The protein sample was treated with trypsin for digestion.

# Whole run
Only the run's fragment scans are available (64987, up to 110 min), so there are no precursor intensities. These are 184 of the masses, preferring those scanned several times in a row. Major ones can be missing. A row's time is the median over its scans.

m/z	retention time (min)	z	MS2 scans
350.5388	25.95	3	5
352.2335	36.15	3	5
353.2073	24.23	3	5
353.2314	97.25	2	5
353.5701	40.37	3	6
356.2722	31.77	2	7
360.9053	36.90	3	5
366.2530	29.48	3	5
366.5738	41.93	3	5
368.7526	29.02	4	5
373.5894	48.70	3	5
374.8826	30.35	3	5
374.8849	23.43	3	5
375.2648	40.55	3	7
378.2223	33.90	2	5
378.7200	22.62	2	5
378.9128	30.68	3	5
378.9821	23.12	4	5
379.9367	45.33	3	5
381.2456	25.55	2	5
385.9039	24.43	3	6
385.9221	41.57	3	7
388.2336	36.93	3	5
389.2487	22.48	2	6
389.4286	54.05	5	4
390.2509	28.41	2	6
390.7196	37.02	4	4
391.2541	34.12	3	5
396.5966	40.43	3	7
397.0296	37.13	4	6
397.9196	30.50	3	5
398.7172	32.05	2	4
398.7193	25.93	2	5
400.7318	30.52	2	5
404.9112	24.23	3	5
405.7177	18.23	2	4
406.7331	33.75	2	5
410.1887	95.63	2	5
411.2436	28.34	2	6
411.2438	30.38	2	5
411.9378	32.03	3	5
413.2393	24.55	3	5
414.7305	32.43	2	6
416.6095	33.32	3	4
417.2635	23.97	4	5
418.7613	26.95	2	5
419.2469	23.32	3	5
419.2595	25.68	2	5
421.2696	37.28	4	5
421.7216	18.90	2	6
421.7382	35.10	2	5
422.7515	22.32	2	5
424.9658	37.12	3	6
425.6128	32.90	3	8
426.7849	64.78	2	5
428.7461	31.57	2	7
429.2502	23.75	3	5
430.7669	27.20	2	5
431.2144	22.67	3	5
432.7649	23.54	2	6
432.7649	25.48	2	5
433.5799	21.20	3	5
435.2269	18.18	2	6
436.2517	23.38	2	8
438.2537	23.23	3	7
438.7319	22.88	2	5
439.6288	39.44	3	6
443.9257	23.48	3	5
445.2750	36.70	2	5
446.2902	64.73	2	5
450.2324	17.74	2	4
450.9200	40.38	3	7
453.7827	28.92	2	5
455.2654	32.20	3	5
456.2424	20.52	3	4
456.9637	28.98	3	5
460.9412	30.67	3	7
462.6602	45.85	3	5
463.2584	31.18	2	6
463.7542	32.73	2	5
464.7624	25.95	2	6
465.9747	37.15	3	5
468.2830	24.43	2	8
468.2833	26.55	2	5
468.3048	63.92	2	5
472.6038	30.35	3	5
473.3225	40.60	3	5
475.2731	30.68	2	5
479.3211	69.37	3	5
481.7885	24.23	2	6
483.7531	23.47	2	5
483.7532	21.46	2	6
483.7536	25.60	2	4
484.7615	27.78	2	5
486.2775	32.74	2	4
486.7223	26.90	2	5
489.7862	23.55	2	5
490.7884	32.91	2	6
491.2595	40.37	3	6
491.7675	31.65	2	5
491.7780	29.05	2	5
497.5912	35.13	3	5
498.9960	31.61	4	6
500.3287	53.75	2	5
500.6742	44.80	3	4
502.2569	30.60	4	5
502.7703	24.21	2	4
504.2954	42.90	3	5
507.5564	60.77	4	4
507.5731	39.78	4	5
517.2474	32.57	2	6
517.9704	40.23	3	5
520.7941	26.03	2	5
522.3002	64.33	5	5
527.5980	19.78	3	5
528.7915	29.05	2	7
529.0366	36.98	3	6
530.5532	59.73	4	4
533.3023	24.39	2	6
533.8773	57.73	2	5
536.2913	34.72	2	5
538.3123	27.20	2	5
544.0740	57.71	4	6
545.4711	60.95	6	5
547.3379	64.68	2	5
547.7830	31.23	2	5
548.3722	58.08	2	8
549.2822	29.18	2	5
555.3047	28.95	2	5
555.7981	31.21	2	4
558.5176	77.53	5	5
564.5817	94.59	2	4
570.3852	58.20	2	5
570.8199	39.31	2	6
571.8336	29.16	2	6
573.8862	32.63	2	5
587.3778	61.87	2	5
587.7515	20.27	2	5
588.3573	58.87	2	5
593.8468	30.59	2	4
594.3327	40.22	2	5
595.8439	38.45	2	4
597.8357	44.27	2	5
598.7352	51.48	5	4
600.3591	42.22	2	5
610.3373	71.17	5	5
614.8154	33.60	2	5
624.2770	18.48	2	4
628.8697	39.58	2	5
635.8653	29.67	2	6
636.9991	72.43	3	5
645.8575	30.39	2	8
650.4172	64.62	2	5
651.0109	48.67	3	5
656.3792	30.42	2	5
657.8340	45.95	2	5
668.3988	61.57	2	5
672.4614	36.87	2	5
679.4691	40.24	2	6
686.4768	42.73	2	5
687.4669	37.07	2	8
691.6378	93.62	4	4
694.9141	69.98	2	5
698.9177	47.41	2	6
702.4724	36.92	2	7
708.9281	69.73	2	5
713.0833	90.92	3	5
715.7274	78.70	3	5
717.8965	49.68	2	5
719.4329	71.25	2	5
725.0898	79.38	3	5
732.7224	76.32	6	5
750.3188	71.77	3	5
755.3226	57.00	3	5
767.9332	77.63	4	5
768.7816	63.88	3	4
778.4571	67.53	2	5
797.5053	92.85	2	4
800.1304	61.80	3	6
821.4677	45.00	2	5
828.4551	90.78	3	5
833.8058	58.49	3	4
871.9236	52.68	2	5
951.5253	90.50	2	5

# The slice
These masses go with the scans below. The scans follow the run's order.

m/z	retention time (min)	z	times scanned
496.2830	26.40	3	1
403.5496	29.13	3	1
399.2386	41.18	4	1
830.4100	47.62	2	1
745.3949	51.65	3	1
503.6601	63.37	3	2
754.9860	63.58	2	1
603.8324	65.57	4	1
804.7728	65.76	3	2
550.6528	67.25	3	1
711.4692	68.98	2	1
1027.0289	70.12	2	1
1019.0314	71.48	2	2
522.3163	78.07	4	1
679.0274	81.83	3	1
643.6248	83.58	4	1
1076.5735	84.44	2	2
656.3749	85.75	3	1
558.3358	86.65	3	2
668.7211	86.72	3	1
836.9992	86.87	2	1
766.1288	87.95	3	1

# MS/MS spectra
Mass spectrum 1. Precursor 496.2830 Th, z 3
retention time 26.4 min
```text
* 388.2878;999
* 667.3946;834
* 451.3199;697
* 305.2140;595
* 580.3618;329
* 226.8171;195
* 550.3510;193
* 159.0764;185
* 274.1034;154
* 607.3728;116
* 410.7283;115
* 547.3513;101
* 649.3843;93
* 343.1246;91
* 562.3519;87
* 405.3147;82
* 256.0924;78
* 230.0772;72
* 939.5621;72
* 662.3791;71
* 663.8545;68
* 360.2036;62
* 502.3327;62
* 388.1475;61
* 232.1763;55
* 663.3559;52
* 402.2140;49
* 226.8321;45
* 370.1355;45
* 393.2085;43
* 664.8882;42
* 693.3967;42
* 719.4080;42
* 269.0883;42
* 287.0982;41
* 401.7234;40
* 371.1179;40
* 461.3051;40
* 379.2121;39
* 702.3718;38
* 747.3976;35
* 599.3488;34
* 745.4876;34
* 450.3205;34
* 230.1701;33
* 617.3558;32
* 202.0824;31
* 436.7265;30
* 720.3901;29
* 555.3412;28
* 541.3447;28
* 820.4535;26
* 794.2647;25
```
Top candidate: TGDNK[TMTpro]SEK[TMTpro]
Confidence: 0.99
Ion assignments:
ion	m/z
b2	159.0764
int(DN-CO)	202.0824
int(DN)	230.0772
b3-H2O	256.0924
b3	274.1034
int(GDN)	287.0982
tag ion	305.2140
b4-H2O	370.1355
b4-NH3	371.1179
b4	388.1475
b5-H2O 2+	401.7234
b5-NH3 2+	402.2140
b5 2+	410.7283
y1	451.3199
y4-H2O 2+	541.3447
int(NK[TMTpro])	547.3513
y4 2+	550.3510
y2-H2O	562.3519
y2	580.3618
y5 2+	607.3728
y3-H2O	649.3843
int(DNK[TMTpro])	662.3791
y6 2+	664.8882
y3	667.3946
y7 2+	693.3967
b5	820.4535

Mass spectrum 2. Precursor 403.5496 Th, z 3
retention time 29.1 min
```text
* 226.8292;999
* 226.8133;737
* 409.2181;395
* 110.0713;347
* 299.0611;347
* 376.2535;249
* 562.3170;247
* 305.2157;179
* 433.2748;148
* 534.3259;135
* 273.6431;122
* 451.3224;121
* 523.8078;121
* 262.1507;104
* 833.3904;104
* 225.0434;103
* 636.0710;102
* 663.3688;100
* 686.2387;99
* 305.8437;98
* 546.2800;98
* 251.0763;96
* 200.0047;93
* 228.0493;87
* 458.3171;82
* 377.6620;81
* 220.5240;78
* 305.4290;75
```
Top candidate: [TMTpro]-AGETHFSR
Confidence: 0.99
Ion assignments:
ion	m/z
immonium H	110.0713
y2	262.1507
y4 2+	273.6431
tag ion	305.2157
b1	376.2535
y3	409.2181
b2	433.2748
a3	534.3259
y4	546.2800
b3	562.3170
b4	663.3688
y7	833.3904

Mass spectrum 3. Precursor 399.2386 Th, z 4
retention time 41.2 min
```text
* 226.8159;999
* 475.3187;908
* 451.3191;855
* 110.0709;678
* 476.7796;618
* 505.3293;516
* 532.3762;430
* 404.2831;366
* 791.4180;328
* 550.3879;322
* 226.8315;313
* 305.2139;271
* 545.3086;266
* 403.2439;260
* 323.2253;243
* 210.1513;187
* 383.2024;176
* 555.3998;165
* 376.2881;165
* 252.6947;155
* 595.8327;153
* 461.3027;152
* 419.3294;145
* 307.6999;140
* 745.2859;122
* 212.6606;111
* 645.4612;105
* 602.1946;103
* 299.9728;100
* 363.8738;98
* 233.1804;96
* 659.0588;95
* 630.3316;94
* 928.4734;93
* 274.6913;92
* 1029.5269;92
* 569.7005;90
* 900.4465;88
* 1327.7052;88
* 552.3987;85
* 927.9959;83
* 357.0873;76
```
Top candidate: unassigned

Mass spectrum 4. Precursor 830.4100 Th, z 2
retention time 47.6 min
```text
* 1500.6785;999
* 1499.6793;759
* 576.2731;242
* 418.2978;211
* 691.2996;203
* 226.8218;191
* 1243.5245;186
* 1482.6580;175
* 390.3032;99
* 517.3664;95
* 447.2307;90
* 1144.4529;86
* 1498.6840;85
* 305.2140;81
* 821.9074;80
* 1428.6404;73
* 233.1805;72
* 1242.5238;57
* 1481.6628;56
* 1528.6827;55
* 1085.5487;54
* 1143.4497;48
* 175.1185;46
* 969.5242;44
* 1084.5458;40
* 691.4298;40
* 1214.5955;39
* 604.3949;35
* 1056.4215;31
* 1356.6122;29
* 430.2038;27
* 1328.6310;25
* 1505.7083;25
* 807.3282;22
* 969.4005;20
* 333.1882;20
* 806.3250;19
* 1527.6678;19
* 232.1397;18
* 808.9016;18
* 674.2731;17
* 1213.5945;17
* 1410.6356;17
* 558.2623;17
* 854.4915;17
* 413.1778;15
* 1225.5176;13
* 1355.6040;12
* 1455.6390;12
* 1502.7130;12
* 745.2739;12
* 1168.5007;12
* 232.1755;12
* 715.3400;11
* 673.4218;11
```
Top candidate: [TMTpro]-IVSSYDDENTGR
Confidence: 0.99
Ion assignments:
ion	m/z
y1	175.1185
y2	232.1397
tag ion	305.2140
y3	333.1882
a1	390.3032
b1	418.2978
y4-NH3	430.2038
y4	447.2307
b2	517.3664
y5-H2O	558.2623
y5	576.2731
b3	604.3949
b4-H2O	673.4218
y6-NH3	674.2731
y6	691.2996
b4	691.4298
y7	806.3250
b5	854.4915
y8	969.4005
b6	969.5242
y9	1056.4215
b7	1084.5458
b7 isotope	1085.5487
y10	1143.4497
b8	1213.5945
y11	1242.5238

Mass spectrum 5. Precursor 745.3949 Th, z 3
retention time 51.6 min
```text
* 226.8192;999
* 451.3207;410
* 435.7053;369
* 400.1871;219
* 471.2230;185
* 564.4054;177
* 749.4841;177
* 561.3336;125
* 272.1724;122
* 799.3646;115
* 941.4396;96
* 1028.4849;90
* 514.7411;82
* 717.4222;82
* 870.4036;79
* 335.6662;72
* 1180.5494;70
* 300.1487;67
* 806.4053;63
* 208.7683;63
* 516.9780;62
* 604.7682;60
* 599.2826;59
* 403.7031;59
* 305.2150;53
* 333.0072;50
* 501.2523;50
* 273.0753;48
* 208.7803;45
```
Top candidate: [TMTpro]-M[Oxidation]M[Oxidation]AEAASTDVAAGQIK[TMTpro]
Confidence: 0.99
Ion assignments:
ion	m/z
tag ion	305.2150
y1	451.3207
y2	564.4054
b2	599.2826
y4	749.4841
b4	799.3646
b5-CH4SO	806.4053
b5	870.4036
b6	941.4396
b9-CH4SO	1180.5494

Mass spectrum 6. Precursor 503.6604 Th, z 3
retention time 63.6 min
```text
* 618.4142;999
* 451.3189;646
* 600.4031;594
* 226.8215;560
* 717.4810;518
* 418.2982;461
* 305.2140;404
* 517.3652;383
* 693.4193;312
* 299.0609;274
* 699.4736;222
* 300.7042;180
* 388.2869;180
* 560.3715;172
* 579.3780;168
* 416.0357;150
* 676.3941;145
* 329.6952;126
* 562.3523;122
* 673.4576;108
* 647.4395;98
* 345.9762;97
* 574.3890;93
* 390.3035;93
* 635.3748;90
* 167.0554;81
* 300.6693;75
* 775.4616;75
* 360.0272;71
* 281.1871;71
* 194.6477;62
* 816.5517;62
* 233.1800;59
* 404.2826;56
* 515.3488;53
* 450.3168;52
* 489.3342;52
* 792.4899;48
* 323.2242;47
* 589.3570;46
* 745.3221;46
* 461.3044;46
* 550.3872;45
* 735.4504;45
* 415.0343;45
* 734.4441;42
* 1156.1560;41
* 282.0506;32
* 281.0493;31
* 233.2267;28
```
Top candidate: [TMTpro]-LVTVVNQK[TMTpro]
Confidence: 0.99
Ion assignments:
ion	m/z
tag ion	305.2140
a1	390.3035
b1	418.2982
y1	451.3189
b2	517.3652
y2-NH3	562.3523
y2	579.3780
b3-H2O	600.4031
b3	618.4142
y3-NH3	676.3941
y3	693.4193
b4-H2O	699.4736
b4	717.4810
y4-NH3	775.4616
y4	792.4899
b5	816.5517

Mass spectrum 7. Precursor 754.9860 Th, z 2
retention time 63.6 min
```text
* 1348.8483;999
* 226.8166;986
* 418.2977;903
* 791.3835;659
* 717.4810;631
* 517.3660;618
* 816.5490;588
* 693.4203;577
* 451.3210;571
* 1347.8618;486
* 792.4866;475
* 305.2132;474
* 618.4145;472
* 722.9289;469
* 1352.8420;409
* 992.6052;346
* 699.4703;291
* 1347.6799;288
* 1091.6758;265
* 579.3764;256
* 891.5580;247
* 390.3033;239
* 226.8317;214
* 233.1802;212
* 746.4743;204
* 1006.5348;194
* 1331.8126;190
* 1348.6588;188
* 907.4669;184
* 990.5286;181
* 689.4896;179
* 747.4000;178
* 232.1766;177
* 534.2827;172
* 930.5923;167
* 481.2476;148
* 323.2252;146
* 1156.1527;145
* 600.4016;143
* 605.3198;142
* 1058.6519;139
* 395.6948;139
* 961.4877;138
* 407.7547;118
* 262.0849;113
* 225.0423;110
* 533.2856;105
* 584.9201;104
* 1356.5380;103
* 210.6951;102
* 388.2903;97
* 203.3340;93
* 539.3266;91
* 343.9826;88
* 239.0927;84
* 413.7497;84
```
The same neutral mass as scan 6, at another charge and at about the same time. Shared peaks include that scan's b2, b3, b4, b5, y1, y2, y3 and y4.
Top candidate: [TMTpro]-LVTVVNQK[TMTpro]
Confidence: 0.99
Ion assignments:
ion	m/z
tag ion	305.2132
a1	390.3033
b1	418.2977
y1	451.3210
b2	517.3660
y2	579.3764
b3-H2O	600.4016
b3	618.4145
a4	689.4896
y3	693.4203
b4-H2O	699.4703
b4	717.4810
precursor-NH3 2+	746.4743
y4	792.4866
b5	816.5490
y5	891.5580
b6	930.5923
y6	992.6052
b7	1058.6519
y7	1091.6758

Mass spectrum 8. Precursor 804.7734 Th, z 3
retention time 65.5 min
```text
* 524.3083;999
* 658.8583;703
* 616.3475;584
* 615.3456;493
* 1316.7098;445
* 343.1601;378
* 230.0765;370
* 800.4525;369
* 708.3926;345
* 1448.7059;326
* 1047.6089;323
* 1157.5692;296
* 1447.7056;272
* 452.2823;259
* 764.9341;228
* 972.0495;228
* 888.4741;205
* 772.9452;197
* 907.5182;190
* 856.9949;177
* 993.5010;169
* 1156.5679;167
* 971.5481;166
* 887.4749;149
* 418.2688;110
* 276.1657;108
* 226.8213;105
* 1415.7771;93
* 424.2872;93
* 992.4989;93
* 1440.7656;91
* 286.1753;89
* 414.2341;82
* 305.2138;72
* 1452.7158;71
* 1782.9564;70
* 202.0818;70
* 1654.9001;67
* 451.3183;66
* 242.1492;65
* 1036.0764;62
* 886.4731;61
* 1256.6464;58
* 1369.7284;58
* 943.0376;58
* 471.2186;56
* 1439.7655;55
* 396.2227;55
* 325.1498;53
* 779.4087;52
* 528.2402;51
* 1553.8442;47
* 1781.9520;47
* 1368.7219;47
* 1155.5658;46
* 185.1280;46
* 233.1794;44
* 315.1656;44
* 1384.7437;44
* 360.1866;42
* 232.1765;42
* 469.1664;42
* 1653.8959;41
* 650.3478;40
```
Top candidate: NDLQGATLAIVPGDPDRVEK[TMTpro]
Confidence: 0.99
Ion assignments:
ion	m/z
int(LA)	185.1280
a2	202.0818
b2	230.0765
int(LQ)	242.1492
int(ATL)	286.1753
tag ion	305.2138
a3	315.1656
b3-H2O	325.1498
b3	343.1601
y4 2+	418.2688
y1	451.3183
b4	471.2186
y6 2+	524.3083
b5	528.2402
y9-NH3 2+	650.3478
y9 2+	658.8583
y10 2+	708.3926
y11 2+	764.9341
y12 2+	800.4525
y13 2+	856.9949
y14 2+	907.5182
y15 2+	943.0376
y16 2+	971.5481
y16 2+ isotope	972.0495
y6	1047.6089
y9	1316.7098
y10	1415.7771

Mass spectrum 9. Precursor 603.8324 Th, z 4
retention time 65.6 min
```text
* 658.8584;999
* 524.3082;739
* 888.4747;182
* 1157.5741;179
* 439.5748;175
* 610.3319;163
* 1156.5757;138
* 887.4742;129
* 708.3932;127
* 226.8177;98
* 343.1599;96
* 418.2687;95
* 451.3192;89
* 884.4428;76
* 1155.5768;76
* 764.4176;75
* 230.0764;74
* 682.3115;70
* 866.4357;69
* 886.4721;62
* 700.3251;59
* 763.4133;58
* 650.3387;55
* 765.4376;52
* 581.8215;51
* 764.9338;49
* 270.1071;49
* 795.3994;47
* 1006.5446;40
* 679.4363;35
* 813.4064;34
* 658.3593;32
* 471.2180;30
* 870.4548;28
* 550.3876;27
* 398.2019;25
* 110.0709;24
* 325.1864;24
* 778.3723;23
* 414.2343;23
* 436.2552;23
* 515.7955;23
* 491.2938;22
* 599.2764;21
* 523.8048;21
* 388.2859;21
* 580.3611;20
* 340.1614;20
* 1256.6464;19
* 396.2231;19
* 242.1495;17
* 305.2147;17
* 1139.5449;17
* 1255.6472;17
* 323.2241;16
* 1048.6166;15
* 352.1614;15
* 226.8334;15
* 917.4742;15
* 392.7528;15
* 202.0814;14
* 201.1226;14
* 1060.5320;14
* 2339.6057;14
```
Same neutral mass as scan 8, at another charge and at about the same time. Recurring here: that scan's b3, b4, y1, y4 2+, y6 2+, y9 2+, y10 2+ and y11 2+.
Top candidate: NDLQGATLAIVPGDPDRVEK[TMTpro]
Confidence: 0.99
Ion assignments:
ion	m/z
a2	202.0814
b2	230.0764
int(LQ)	242.1495
int(PGD)	270.1071
tag ion	305.2147
b3	343.1599
y4 2+	418.2687
y9 3+	439.5748
y1	451.3192
b4	471.2180
y6-NH3 2+	515.7955
y6 2+	524.3082
y2	580.3611
y7 2+	581.8215
b6	599.2764
y8 2+	610.3319
y9-NH3 2+	650.3387
y9 2+	658.8584
b7-H2O	682.3115
b7	700.3251
y10 2+	708.3932
y11 2+	764.9338
y11 2+ isotope	765.4376
b8-H2O	795.3994
b8	813.4064
b9-H2O	866.4357
b9	884.4428

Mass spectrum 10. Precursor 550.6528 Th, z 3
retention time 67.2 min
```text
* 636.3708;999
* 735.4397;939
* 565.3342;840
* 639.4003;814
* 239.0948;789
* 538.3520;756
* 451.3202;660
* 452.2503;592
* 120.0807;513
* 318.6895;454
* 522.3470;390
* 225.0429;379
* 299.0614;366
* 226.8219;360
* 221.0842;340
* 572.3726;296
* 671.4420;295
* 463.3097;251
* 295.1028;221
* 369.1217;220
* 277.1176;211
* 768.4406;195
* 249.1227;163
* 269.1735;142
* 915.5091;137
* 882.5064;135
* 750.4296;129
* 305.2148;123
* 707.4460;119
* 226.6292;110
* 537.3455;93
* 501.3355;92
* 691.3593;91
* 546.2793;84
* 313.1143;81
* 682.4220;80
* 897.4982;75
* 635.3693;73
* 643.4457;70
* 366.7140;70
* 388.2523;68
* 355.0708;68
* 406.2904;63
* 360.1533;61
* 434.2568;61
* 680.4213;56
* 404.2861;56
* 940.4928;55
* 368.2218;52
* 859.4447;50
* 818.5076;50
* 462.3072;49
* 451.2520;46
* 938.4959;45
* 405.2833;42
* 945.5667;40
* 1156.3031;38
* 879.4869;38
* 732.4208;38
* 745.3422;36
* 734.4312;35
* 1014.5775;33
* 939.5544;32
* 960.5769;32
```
Top candidate: [TMTpro]-M[Oxidation]IAVFETSK[TMTpro]
Confidence: 0.99
Ion assignments:
ion	m/z
immonium F	120.0807
int(FE-CO)	249.1227
int(FE)	277.1176
tag ion	305.2148
y1	451.3202
b1	452.2503
b2-CH4SO	501.3355
y2	538.3520
b2	565.3342
b3-CH4SO	572.3726
b3	636.3708
y3	639.4003
b4-CH4SO	671.4420
a4	707.4460
b4	735.4397
y4-H2O	750.4296
y4	768.4406
b5-CH4SO	818.5076
b5	882.5064
y5-H2O	897.4982
y5	915.5091
y6	1014.5775

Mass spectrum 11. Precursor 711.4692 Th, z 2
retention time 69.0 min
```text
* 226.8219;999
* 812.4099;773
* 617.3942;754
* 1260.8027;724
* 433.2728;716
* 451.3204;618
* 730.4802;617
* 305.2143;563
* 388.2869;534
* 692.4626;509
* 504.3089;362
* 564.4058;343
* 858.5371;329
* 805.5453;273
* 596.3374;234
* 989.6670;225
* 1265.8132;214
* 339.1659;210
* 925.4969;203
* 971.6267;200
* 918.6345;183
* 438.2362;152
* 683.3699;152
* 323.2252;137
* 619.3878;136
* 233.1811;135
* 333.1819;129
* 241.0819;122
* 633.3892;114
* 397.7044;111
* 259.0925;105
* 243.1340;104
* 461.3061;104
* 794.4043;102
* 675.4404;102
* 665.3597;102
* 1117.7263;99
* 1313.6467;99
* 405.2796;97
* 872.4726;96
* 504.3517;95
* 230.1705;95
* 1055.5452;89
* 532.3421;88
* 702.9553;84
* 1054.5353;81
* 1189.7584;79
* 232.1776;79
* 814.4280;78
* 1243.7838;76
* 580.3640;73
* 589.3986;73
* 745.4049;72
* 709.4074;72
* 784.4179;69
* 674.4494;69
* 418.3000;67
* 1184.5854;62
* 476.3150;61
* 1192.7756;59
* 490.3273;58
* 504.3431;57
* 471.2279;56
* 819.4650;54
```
Top candidate: [TMTpro]-QALIQLK[TMTpro]
Confidence: 0.99
Ion assignments:
ion	m/z
tag ion	305.2143
a1	405.2796
b1	433.2728
y1	451.3204
a2	476.3150
b2	504.3089
y2	564.4058
a3	589.3986
b3	617.3942
y3-H2O	674.4494
y3-NH3	675.4404
y3	692.4626
precursor-NH3 2+	702.9553
b4	730.4802
y4	805.5453
b5	858.5371
y5	918.6345
b6	971.6267
y6	989.6670

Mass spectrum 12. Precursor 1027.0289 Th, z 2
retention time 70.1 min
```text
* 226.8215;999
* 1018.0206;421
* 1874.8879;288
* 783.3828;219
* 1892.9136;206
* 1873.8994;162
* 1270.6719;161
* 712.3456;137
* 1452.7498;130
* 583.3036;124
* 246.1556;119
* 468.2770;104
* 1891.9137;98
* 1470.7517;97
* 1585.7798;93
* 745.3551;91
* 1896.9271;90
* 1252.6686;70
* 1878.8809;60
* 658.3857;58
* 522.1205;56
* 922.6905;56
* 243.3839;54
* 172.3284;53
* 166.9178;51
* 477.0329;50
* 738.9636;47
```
Top candidate: [TMTpro]-YDEAP[Oxidation]SNVAQAVIEAR
Confidence: 0.35
Ion assignments:
ion	m/z
y2	246.1556
b1	468.2770
b2	583.3036
y6	658.3857
b3	712.3456
b4	783.3828
precursor-H2O 2+	1018.0206
y12-H2O	1252.6686
y12	1270.6719
y14-H2O	1452.7498
y14	1470.7517
y15	1585.7798

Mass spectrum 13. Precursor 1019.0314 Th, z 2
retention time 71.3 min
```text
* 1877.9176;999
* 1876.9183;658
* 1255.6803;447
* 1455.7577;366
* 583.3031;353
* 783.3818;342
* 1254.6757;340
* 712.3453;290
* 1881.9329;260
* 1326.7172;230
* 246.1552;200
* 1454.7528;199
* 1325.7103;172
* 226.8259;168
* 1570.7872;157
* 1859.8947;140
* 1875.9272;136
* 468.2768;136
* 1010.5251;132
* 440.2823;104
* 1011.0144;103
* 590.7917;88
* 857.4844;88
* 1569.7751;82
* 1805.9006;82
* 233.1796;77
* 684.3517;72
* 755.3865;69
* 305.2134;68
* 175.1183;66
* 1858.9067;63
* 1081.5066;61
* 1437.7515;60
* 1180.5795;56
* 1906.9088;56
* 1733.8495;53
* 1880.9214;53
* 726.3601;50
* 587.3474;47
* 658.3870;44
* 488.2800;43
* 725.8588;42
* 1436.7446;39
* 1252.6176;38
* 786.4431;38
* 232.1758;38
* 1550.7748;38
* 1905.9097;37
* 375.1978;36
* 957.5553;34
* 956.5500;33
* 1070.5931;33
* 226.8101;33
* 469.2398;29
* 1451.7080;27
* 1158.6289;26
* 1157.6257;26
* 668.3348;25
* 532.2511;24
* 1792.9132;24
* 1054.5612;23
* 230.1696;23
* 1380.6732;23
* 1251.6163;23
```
Top candidate: [TMTpro]-YDEAPSNVAQAVIEAR
Confidence: 0.99
Ion assignments:
ion	m/z
y1	175.1183
y2	246.1552
tag ion	305.2134
y3	375.1978
a1	440.2823
b1	468.2768
int(PSNVA)	469.2398
y4	488.2800
b2	583.3031
y5	587.3474
y6	658.3870
a3	684.3517
b3	712.3453
a4	755.3865
b4	783.3818
y7	786.4431
y8	857.4844
y9	956.5500
y9 isotope	957.5553
precursor-NH3 2+	1010.5251
y10	1070.5931
b7	1081.5066
y11	1157.6257
y11 isotope	1158.6289
b8	1180.5795
b9	1251.6163
y12	1254.6757
y12 isotope	1255.6803
y13	1325.7103
y13 isotope	1326.7172
y14-H2O	1436.7446
y14-H2O isotope	1437.7515
y14	1454.7528
y15	1569.7751

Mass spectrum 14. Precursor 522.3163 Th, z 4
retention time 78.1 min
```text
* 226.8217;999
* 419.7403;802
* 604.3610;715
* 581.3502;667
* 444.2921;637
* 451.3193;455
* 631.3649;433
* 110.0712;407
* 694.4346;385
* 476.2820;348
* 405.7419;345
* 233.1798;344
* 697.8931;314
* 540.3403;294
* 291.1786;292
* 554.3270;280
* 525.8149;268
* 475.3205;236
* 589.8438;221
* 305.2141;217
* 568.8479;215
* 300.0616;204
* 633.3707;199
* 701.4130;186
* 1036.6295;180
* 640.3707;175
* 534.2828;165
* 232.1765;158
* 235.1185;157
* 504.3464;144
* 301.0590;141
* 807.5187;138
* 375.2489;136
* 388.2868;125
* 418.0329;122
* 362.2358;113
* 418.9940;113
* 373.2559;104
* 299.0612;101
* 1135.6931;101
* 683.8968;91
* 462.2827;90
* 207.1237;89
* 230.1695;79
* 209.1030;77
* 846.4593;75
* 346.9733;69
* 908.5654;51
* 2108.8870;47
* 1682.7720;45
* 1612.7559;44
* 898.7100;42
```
Top candidate: [TMTpro]-GIEPHLVGATILHAVVR
Confidence: 0.99
Ion assignments:
ion	m/z
immonium H	110.0712
int(PH-CO)	207.1237
int(HA)	209.1030
int(PH)	235.1185
y5 2+	291.1786
tag ion	305.2141
b1	362.2358
y3	373.2559
b5 2+	419.7403
y4	444.2921
b2	475.3205
b6 2+	476.2820
b7 2+	525.8149
b8 2+	554.3270
y5	581.3502
b9 2+	589.8438
b3	604.3610
b10-H2O 2+	631.3649
b10 2+	640.3707
y6	694.4346
b4	701.4130
y7	807.5187
y8	908.5654
y10	1036.6295
y11	1135.6931

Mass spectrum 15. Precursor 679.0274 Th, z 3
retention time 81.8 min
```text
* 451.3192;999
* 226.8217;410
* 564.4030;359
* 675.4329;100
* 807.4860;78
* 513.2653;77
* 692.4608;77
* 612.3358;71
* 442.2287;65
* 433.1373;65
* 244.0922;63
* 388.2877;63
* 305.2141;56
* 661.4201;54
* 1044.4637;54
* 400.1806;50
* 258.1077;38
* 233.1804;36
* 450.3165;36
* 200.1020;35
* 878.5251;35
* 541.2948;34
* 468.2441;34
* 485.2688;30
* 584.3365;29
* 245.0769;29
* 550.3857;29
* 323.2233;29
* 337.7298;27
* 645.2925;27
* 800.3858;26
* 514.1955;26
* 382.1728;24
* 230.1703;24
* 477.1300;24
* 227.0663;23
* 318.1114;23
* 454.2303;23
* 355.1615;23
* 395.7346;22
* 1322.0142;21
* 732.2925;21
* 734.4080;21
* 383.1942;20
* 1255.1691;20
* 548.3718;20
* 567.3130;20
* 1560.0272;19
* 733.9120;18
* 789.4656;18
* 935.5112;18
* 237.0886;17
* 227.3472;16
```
Top candidate: AAGAELVGMEDLADQIK[TMTpro]
Confidence: 0.99
Ion assignments:
ion	m/z
b3	200.1020
int(ED-H2O)	227.0663
int(DQ)	244.0922
int(ED)	245.0769
int(GAE)	258.1077
tag ion	305.2141
int(GME)	318.1114
b5-H2O	382.1728
y4-NH3 2+	395.7346
b5	400.1806
int(GMED)	433.1373
y1	451.3192
a6	485.2688
b6	513.2653
y2	564.4030
a7	584.3365
b7	612.3358
y3-NH3	675.4329
y3	692.4608
y4	807.4860
y5	878.5251
b11	1044.4637

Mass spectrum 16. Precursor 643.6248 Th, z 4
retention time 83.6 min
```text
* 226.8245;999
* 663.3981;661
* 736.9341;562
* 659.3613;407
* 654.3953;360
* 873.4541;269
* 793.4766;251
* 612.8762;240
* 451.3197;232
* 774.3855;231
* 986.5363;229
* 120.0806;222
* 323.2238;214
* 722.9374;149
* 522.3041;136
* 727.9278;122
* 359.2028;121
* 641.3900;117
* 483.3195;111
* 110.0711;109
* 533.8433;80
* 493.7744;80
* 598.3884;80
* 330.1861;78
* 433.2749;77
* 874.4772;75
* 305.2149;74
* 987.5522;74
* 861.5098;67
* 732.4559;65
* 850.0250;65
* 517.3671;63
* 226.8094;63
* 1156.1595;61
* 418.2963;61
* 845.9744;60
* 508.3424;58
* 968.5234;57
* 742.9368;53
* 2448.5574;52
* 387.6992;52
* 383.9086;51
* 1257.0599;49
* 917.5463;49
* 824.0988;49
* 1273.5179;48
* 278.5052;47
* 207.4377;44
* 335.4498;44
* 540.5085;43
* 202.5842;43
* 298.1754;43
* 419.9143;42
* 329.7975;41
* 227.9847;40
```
Top candidate: [TMTpro]-K[TMTpro]LDTTGTFILVDHSIFR
Confidence: 0.99
Ion assignments:
ion	m/z
immonium H	110.0711
immonium F	120.0806
tag ion	305.2149
y5 2+	330.1861
y6 2+	387.6992
b3 2+	483.3195
y8 2+	493.7744
y4	522.3041
b4 2+	533.8433
b6 2+	612.8762
b7-H2O 2+	654.3953
y5	659.3613
b7 2+	663.3981
b8-H2O 2+	727.9278
b8 2+	736.9341
y6	774.3855
b9 2+	793.4766
b10 2+	850.0250
y7	873.4541
y8-H2O	968.5234
y8	986.5363

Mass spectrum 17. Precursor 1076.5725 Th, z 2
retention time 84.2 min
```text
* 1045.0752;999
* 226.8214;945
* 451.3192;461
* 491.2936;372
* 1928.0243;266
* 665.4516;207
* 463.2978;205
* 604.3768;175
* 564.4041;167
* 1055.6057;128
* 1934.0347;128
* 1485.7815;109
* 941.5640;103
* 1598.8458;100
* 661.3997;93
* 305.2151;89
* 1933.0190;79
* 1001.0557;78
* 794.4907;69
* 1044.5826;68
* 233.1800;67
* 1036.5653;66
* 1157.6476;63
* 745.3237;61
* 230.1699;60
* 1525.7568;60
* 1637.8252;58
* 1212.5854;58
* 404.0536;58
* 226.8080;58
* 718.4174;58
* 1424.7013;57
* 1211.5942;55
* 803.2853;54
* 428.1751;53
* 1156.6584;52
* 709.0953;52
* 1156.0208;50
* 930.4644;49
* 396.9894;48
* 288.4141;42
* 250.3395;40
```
Top candidate: [TMTpro]-WLGGM[Oxidation]MTNFETIK[TMTpro]
Confidence: 0.60
Alternatives: [TMTpro]-WLGGMM[Oxidation]TNFETIK[TMTpro], probability 0.40
Ion assignments for the leading candidate:
ion	m/z
tag ion	305.2151
y1	451.3192
a1	463.2978
b1	491.2936
y2	564.4041
b2	604.3768
b3	661.3997
y3	665.4516
b4	718.4174
y4	794.4907
y5	941.5640
precursor-CH4SO 2+	1044.5826
y6	1055.6057
y7	1156.6584
b8	1211.5942
b12-CH4SO	1637.8252

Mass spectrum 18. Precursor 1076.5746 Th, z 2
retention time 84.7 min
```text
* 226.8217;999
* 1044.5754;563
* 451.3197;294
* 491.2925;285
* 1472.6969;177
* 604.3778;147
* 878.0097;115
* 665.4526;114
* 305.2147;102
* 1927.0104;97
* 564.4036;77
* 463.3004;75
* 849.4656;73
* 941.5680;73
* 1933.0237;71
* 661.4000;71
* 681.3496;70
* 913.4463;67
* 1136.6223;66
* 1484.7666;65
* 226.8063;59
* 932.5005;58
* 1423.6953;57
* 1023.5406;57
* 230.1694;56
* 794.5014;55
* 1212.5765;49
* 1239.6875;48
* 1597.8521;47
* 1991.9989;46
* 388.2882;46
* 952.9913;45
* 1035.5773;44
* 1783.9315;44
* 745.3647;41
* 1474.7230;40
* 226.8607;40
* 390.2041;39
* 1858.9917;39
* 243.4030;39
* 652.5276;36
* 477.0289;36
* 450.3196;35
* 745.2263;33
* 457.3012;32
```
Top candidate: [TMTpro]-WLGGMM[Oxidation]TNFETIK[TMTpro]
Confidence: 0.95
Ion assignments:
ion	m/z
tag ion	305.2147
y1	451.3197
a1	463.3004
b1	491.2925
y2	564.4036
b2	604.3778
b3	661.4000
y3	665.4526
y4	794.5014
b5	849.4656
b6-CH4SO	932.5005
y5	941.5680
precursor-CH4SO 2+	1044.5754
y8-CH4SO	1239.6875
b10-CH4SO	1423.6953
y10-NH3	1474.7230
y11-CH4SO	1484.7666
y12-CH4SO	1597.8521

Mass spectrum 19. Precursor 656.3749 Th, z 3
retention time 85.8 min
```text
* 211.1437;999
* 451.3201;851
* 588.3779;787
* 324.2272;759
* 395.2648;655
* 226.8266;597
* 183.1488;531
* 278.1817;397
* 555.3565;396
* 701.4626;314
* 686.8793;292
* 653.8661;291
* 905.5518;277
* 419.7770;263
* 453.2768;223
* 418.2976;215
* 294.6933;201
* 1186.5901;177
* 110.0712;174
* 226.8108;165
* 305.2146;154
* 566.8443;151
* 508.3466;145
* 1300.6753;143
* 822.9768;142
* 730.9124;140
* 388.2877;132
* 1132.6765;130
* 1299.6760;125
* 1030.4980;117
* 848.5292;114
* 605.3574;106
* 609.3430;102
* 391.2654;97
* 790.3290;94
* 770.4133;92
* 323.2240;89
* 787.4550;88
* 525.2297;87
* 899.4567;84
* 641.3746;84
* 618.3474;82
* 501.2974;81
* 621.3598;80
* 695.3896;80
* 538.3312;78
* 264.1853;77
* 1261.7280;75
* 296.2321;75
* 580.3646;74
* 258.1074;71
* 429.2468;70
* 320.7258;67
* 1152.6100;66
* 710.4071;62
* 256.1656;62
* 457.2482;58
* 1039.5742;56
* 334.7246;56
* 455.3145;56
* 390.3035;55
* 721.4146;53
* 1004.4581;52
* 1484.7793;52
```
Top candidate: [TMTpro]-LHILGVMEQ[Deamidated]AINAPR
Confidence: 0.98
Ion assignments:
ion	m/z
immonium H	110.0712
b2 2+	278.1817
tag ion	305.2146
b3 2+	334.7246
a1	390.3035
b4 2+	391.2654
b1	418.2976
b5 2+	419.7770
y4	457.2482
b2	555.3565
y6	641.3746
y7	770.4133
y8	899.4567
y9	1030.4980
y11	1186.5901
y12	1299.6760
y12 isotope	1300.6753

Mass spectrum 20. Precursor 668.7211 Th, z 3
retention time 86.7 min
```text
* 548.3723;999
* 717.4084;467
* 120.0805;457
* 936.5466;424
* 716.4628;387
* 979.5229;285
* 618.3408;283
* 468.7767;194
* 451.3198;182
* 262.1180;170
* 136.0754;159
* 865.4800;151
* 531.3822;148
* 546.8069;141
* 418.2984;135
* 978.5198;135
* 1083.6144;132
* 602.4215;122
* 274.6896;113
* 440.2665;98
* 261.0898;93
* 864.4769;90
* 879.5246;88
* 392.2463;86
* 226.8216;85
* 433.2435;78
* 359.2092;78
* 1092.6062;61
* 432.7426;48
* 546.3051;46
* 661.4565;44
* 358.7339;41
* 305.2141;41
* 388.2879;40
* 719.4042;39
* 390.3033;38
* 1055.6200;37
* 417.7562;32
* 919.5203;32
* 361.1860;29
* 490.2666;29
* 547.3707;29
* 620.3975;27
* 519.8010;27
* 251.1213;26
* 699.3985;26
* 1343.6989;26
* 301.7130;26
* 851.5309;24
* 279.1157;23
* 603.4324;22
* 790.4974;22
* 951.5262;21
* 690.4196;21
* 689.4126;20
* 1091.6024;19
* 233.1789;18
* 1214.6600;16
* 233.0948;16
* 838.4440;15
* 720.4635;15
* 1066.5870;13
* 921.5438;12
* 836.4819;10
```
Top candidate: [TMTpro]-IIANYGFMEIPK[TMTpro]
Confidence: 0.99
Ion assignments:
ion	m/z
immonium F	120.0805
immonium Y	136.0754
int(ME-CO)	233.0948
int(FM-CO)	251.1213
int(ME)	261.0898
y2 2+	274.6896
int(FM)	279.1157
tag ion	305.2141
a1	390.3033
b1	418.2984
y1	451.3198
b2	531.3822
y2	548.3723
b3	602.4215
y3	661.4565
b4	716.4628
y4	790.4974
a5	851.5309
b5	879.5246
b6-NH3	919.5203
y5	921.5438
b6	936.5466
a7	1055.6200
b7-NH3	1066.5870
b7	1083.6144
b8	1214.6600
b9	1343.6989

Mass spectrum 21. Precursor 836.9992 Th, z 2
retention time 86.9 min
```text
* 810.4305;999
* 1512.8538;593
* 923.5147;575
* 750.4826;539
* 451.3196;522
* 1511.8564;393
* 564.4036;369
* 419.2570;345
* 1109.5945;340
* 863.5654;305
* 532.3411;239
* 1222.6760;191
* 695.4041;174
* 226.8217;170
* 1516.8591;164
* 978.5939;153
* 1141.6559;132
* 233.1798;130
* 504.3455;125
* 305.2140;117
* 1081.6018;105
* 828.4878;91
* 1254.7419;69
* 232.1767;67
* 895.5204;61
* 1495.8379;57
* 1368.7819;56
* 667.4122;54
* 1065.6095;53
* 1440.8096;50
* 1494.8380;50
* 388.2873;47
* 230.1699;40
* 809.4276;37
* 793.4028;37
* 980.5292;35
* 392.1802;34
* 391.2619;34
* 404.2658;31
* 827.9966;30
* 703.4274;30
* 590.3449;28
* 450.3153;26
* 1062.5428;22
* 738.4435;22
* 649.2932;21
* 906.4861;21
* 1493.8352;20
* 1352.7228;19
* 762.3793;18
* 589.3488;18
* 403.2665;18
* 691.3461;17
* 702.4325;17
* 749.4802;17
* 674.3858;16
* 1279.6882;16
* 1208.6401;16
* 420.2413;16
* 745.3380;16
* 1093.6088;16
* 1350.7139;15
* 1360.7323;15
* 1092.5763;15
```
Top candidate: [TMTpro]-NLYDIWLK[TMTpro]
Confidence: 0.99
Ion assignments:
ion	m/z
tag ion	305.2140
a1	391.2619
int(LYD)	392.1802
b1	419.2570
y1	451.3196
a2	504.3455
b2	532.3411
y2	564.4036
a3	667.4122
b3	695.4041
y3	750.4826
b4-NH3	793.4028
b4	810.4305
precursor-H2O 2+	827.9966
precursor-NH3 2+	828.4878
y4	863.5654
a5	895.5204
b5-NH3	906.4861
b5	923.5147
y5	978.5939
a6	1081.6018
b6-NH3	1092.5763
b6	1109.5945
y6	1141.6559
b7	1222.6760
y7	1254.7419

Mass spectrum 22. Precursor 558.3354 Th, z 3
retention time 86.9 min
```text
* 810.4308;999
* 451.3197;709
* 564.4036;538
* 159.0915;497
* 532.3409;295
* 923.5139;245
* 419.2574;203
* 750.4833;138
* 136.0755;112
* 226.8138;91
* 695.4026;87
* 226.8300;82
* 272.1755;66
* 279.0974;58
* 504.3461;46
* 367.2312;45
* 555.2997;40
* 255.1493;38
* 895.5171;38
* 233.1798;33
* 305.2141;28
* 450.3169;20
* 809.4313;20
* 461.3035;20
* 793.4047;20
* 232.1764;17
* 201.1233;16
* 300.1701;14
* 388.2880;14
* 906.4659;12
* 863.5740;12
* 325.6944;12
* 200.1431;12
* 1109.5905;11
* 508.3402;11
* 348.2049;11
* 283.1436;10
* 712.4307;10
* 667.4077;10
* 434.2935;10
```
The same neutral mass as scan 21, in a different charge state and at about the same time. Shared peaks include scan 21's b3, b4, b5, b6, y1, y2, y3 and y4.
Top candidate: [TMTpro]-NLYDIWLK[TMTpro]
Confidence: 0.99
Ion assignments:
ion	m/z
immonium Y	136.0755
immonium W	159.0915
int(IW-CO)	272.1755
int(YD)	279.0974
int(IW)	300.1701
tag ion	305.2141
y3-NH3 2+	367.2312
b1	419.2574
y1-NH3	434.2935
y1	451.3197
a2	504.3461
b2	532.3409
y2	564.4036
a3	667.4077
b3	695.4026
y3	750.4833
b4-NH3	793.4047
b4	810.4308
y4	863.5740
a5	895.5171
b5	923.5139
b6	1109.5905

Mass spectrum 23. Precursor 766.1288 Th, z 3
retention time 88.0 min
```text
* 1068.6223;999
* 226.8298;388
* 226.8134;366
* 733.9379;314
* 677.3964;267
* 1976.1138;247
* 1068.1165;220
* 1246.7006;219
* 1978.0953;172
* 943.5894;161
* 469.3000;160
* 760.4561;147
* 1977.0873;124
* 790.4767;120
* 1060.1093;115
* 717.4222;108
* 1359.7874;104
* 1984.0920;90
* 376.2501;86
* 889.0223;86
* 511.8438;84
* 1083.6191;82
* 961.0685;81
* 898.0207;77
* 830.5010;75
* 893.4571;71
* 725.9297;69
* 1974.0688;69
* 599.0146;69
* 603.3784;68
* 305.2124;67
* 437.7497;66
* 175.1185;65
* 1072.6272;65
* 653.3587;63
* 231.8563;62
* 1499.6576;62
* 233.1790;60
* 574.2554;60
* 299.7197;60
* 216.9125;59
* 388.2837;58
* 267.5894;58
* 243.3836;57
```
Top candidate: [TMTpro]-AK[TMTpro]EISSELLNTILTR
Confidence: 0.99
Ion assignments:
ion	m/z
y1	175.1185
tag ion	305.2124
b1	376.2501
b3 2+	469.3000
y5	603.3784
b7 2+	677.3964
y6	717.4222
b8 2+	733.9379
precursor-NH3 3+	760.4561
b9 2+	790.4767
y7	830.5010
b11-H2O 2+	889.0223
b11 2+	898.0207
y8	943.5894
y14 2+	961.0685
y9	1072.6272
y11	1246.7006
y12	1359.7874

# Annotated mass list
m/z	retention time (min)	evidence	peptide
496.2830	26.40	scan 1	TGDNK[TMTpro]SEK[TMTpro]
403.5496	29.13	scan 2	[TMTpro]-AGETHFSR
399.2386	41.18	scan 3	not assigned
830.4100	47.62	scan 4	[TMTpro]-IVSSYDDENTGR
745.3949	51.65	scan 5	[TMTpro]-M[Oxidation]M[Oxidation]AEAASTDVAAGQIK[TMTpro]
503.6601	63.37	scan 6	[TMTpro]-LVTVVNQK[TMTpro]
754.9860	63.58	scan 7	[TMTpro]-LVTVVNQK[TMTpro]
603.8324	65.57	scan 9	NDLQGATLAIVPGDPDRVEK[TMTpro]
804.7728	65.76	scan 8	NDLQGATLAIVPGDPDRVEK[TMTpro]
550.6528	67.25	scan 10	[TMTpro]-M[Oxidation]IAVFETSK[TMTpro]
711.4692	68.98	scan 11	[TMTpro]-QALIQLK[TMTpro]
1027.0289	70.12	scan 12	[TMTpro]-YDEAP[Oxidation]SNVAQAVIEAR (only a guess)
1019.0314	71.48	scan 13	[TMTpro]-YDEAPSNVAQAVIEAR
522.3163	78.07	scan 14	[TMTpro]-GIEPHLVGATILHAVVR
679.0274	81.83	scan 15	AAGAELVGMEDLADQIK[TMTpro]
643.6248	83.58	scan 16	[TMTpro]-K[TMTpro]LDTTGTFILVDHSIFR
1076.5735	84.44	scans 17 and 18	[TMTpro]-WLGGMM[Oxidation]TNFETIK[TMTpro]
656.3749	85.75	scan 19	[TMTpro]-LHILGVMEQ[Deamidated]AINAPR
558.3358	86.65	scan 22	[TMTpro]-NLYDIWLK[TMTpro]
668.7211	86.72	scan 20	[TMTpro]-IIANYGFMEIPK[TMTpro]
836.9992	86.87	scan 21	[TMTpro]-NLYDIWLK[TMTpro]
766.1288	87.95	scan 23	[TMTpro]-AK[TMTpro]EISSELLNTILTR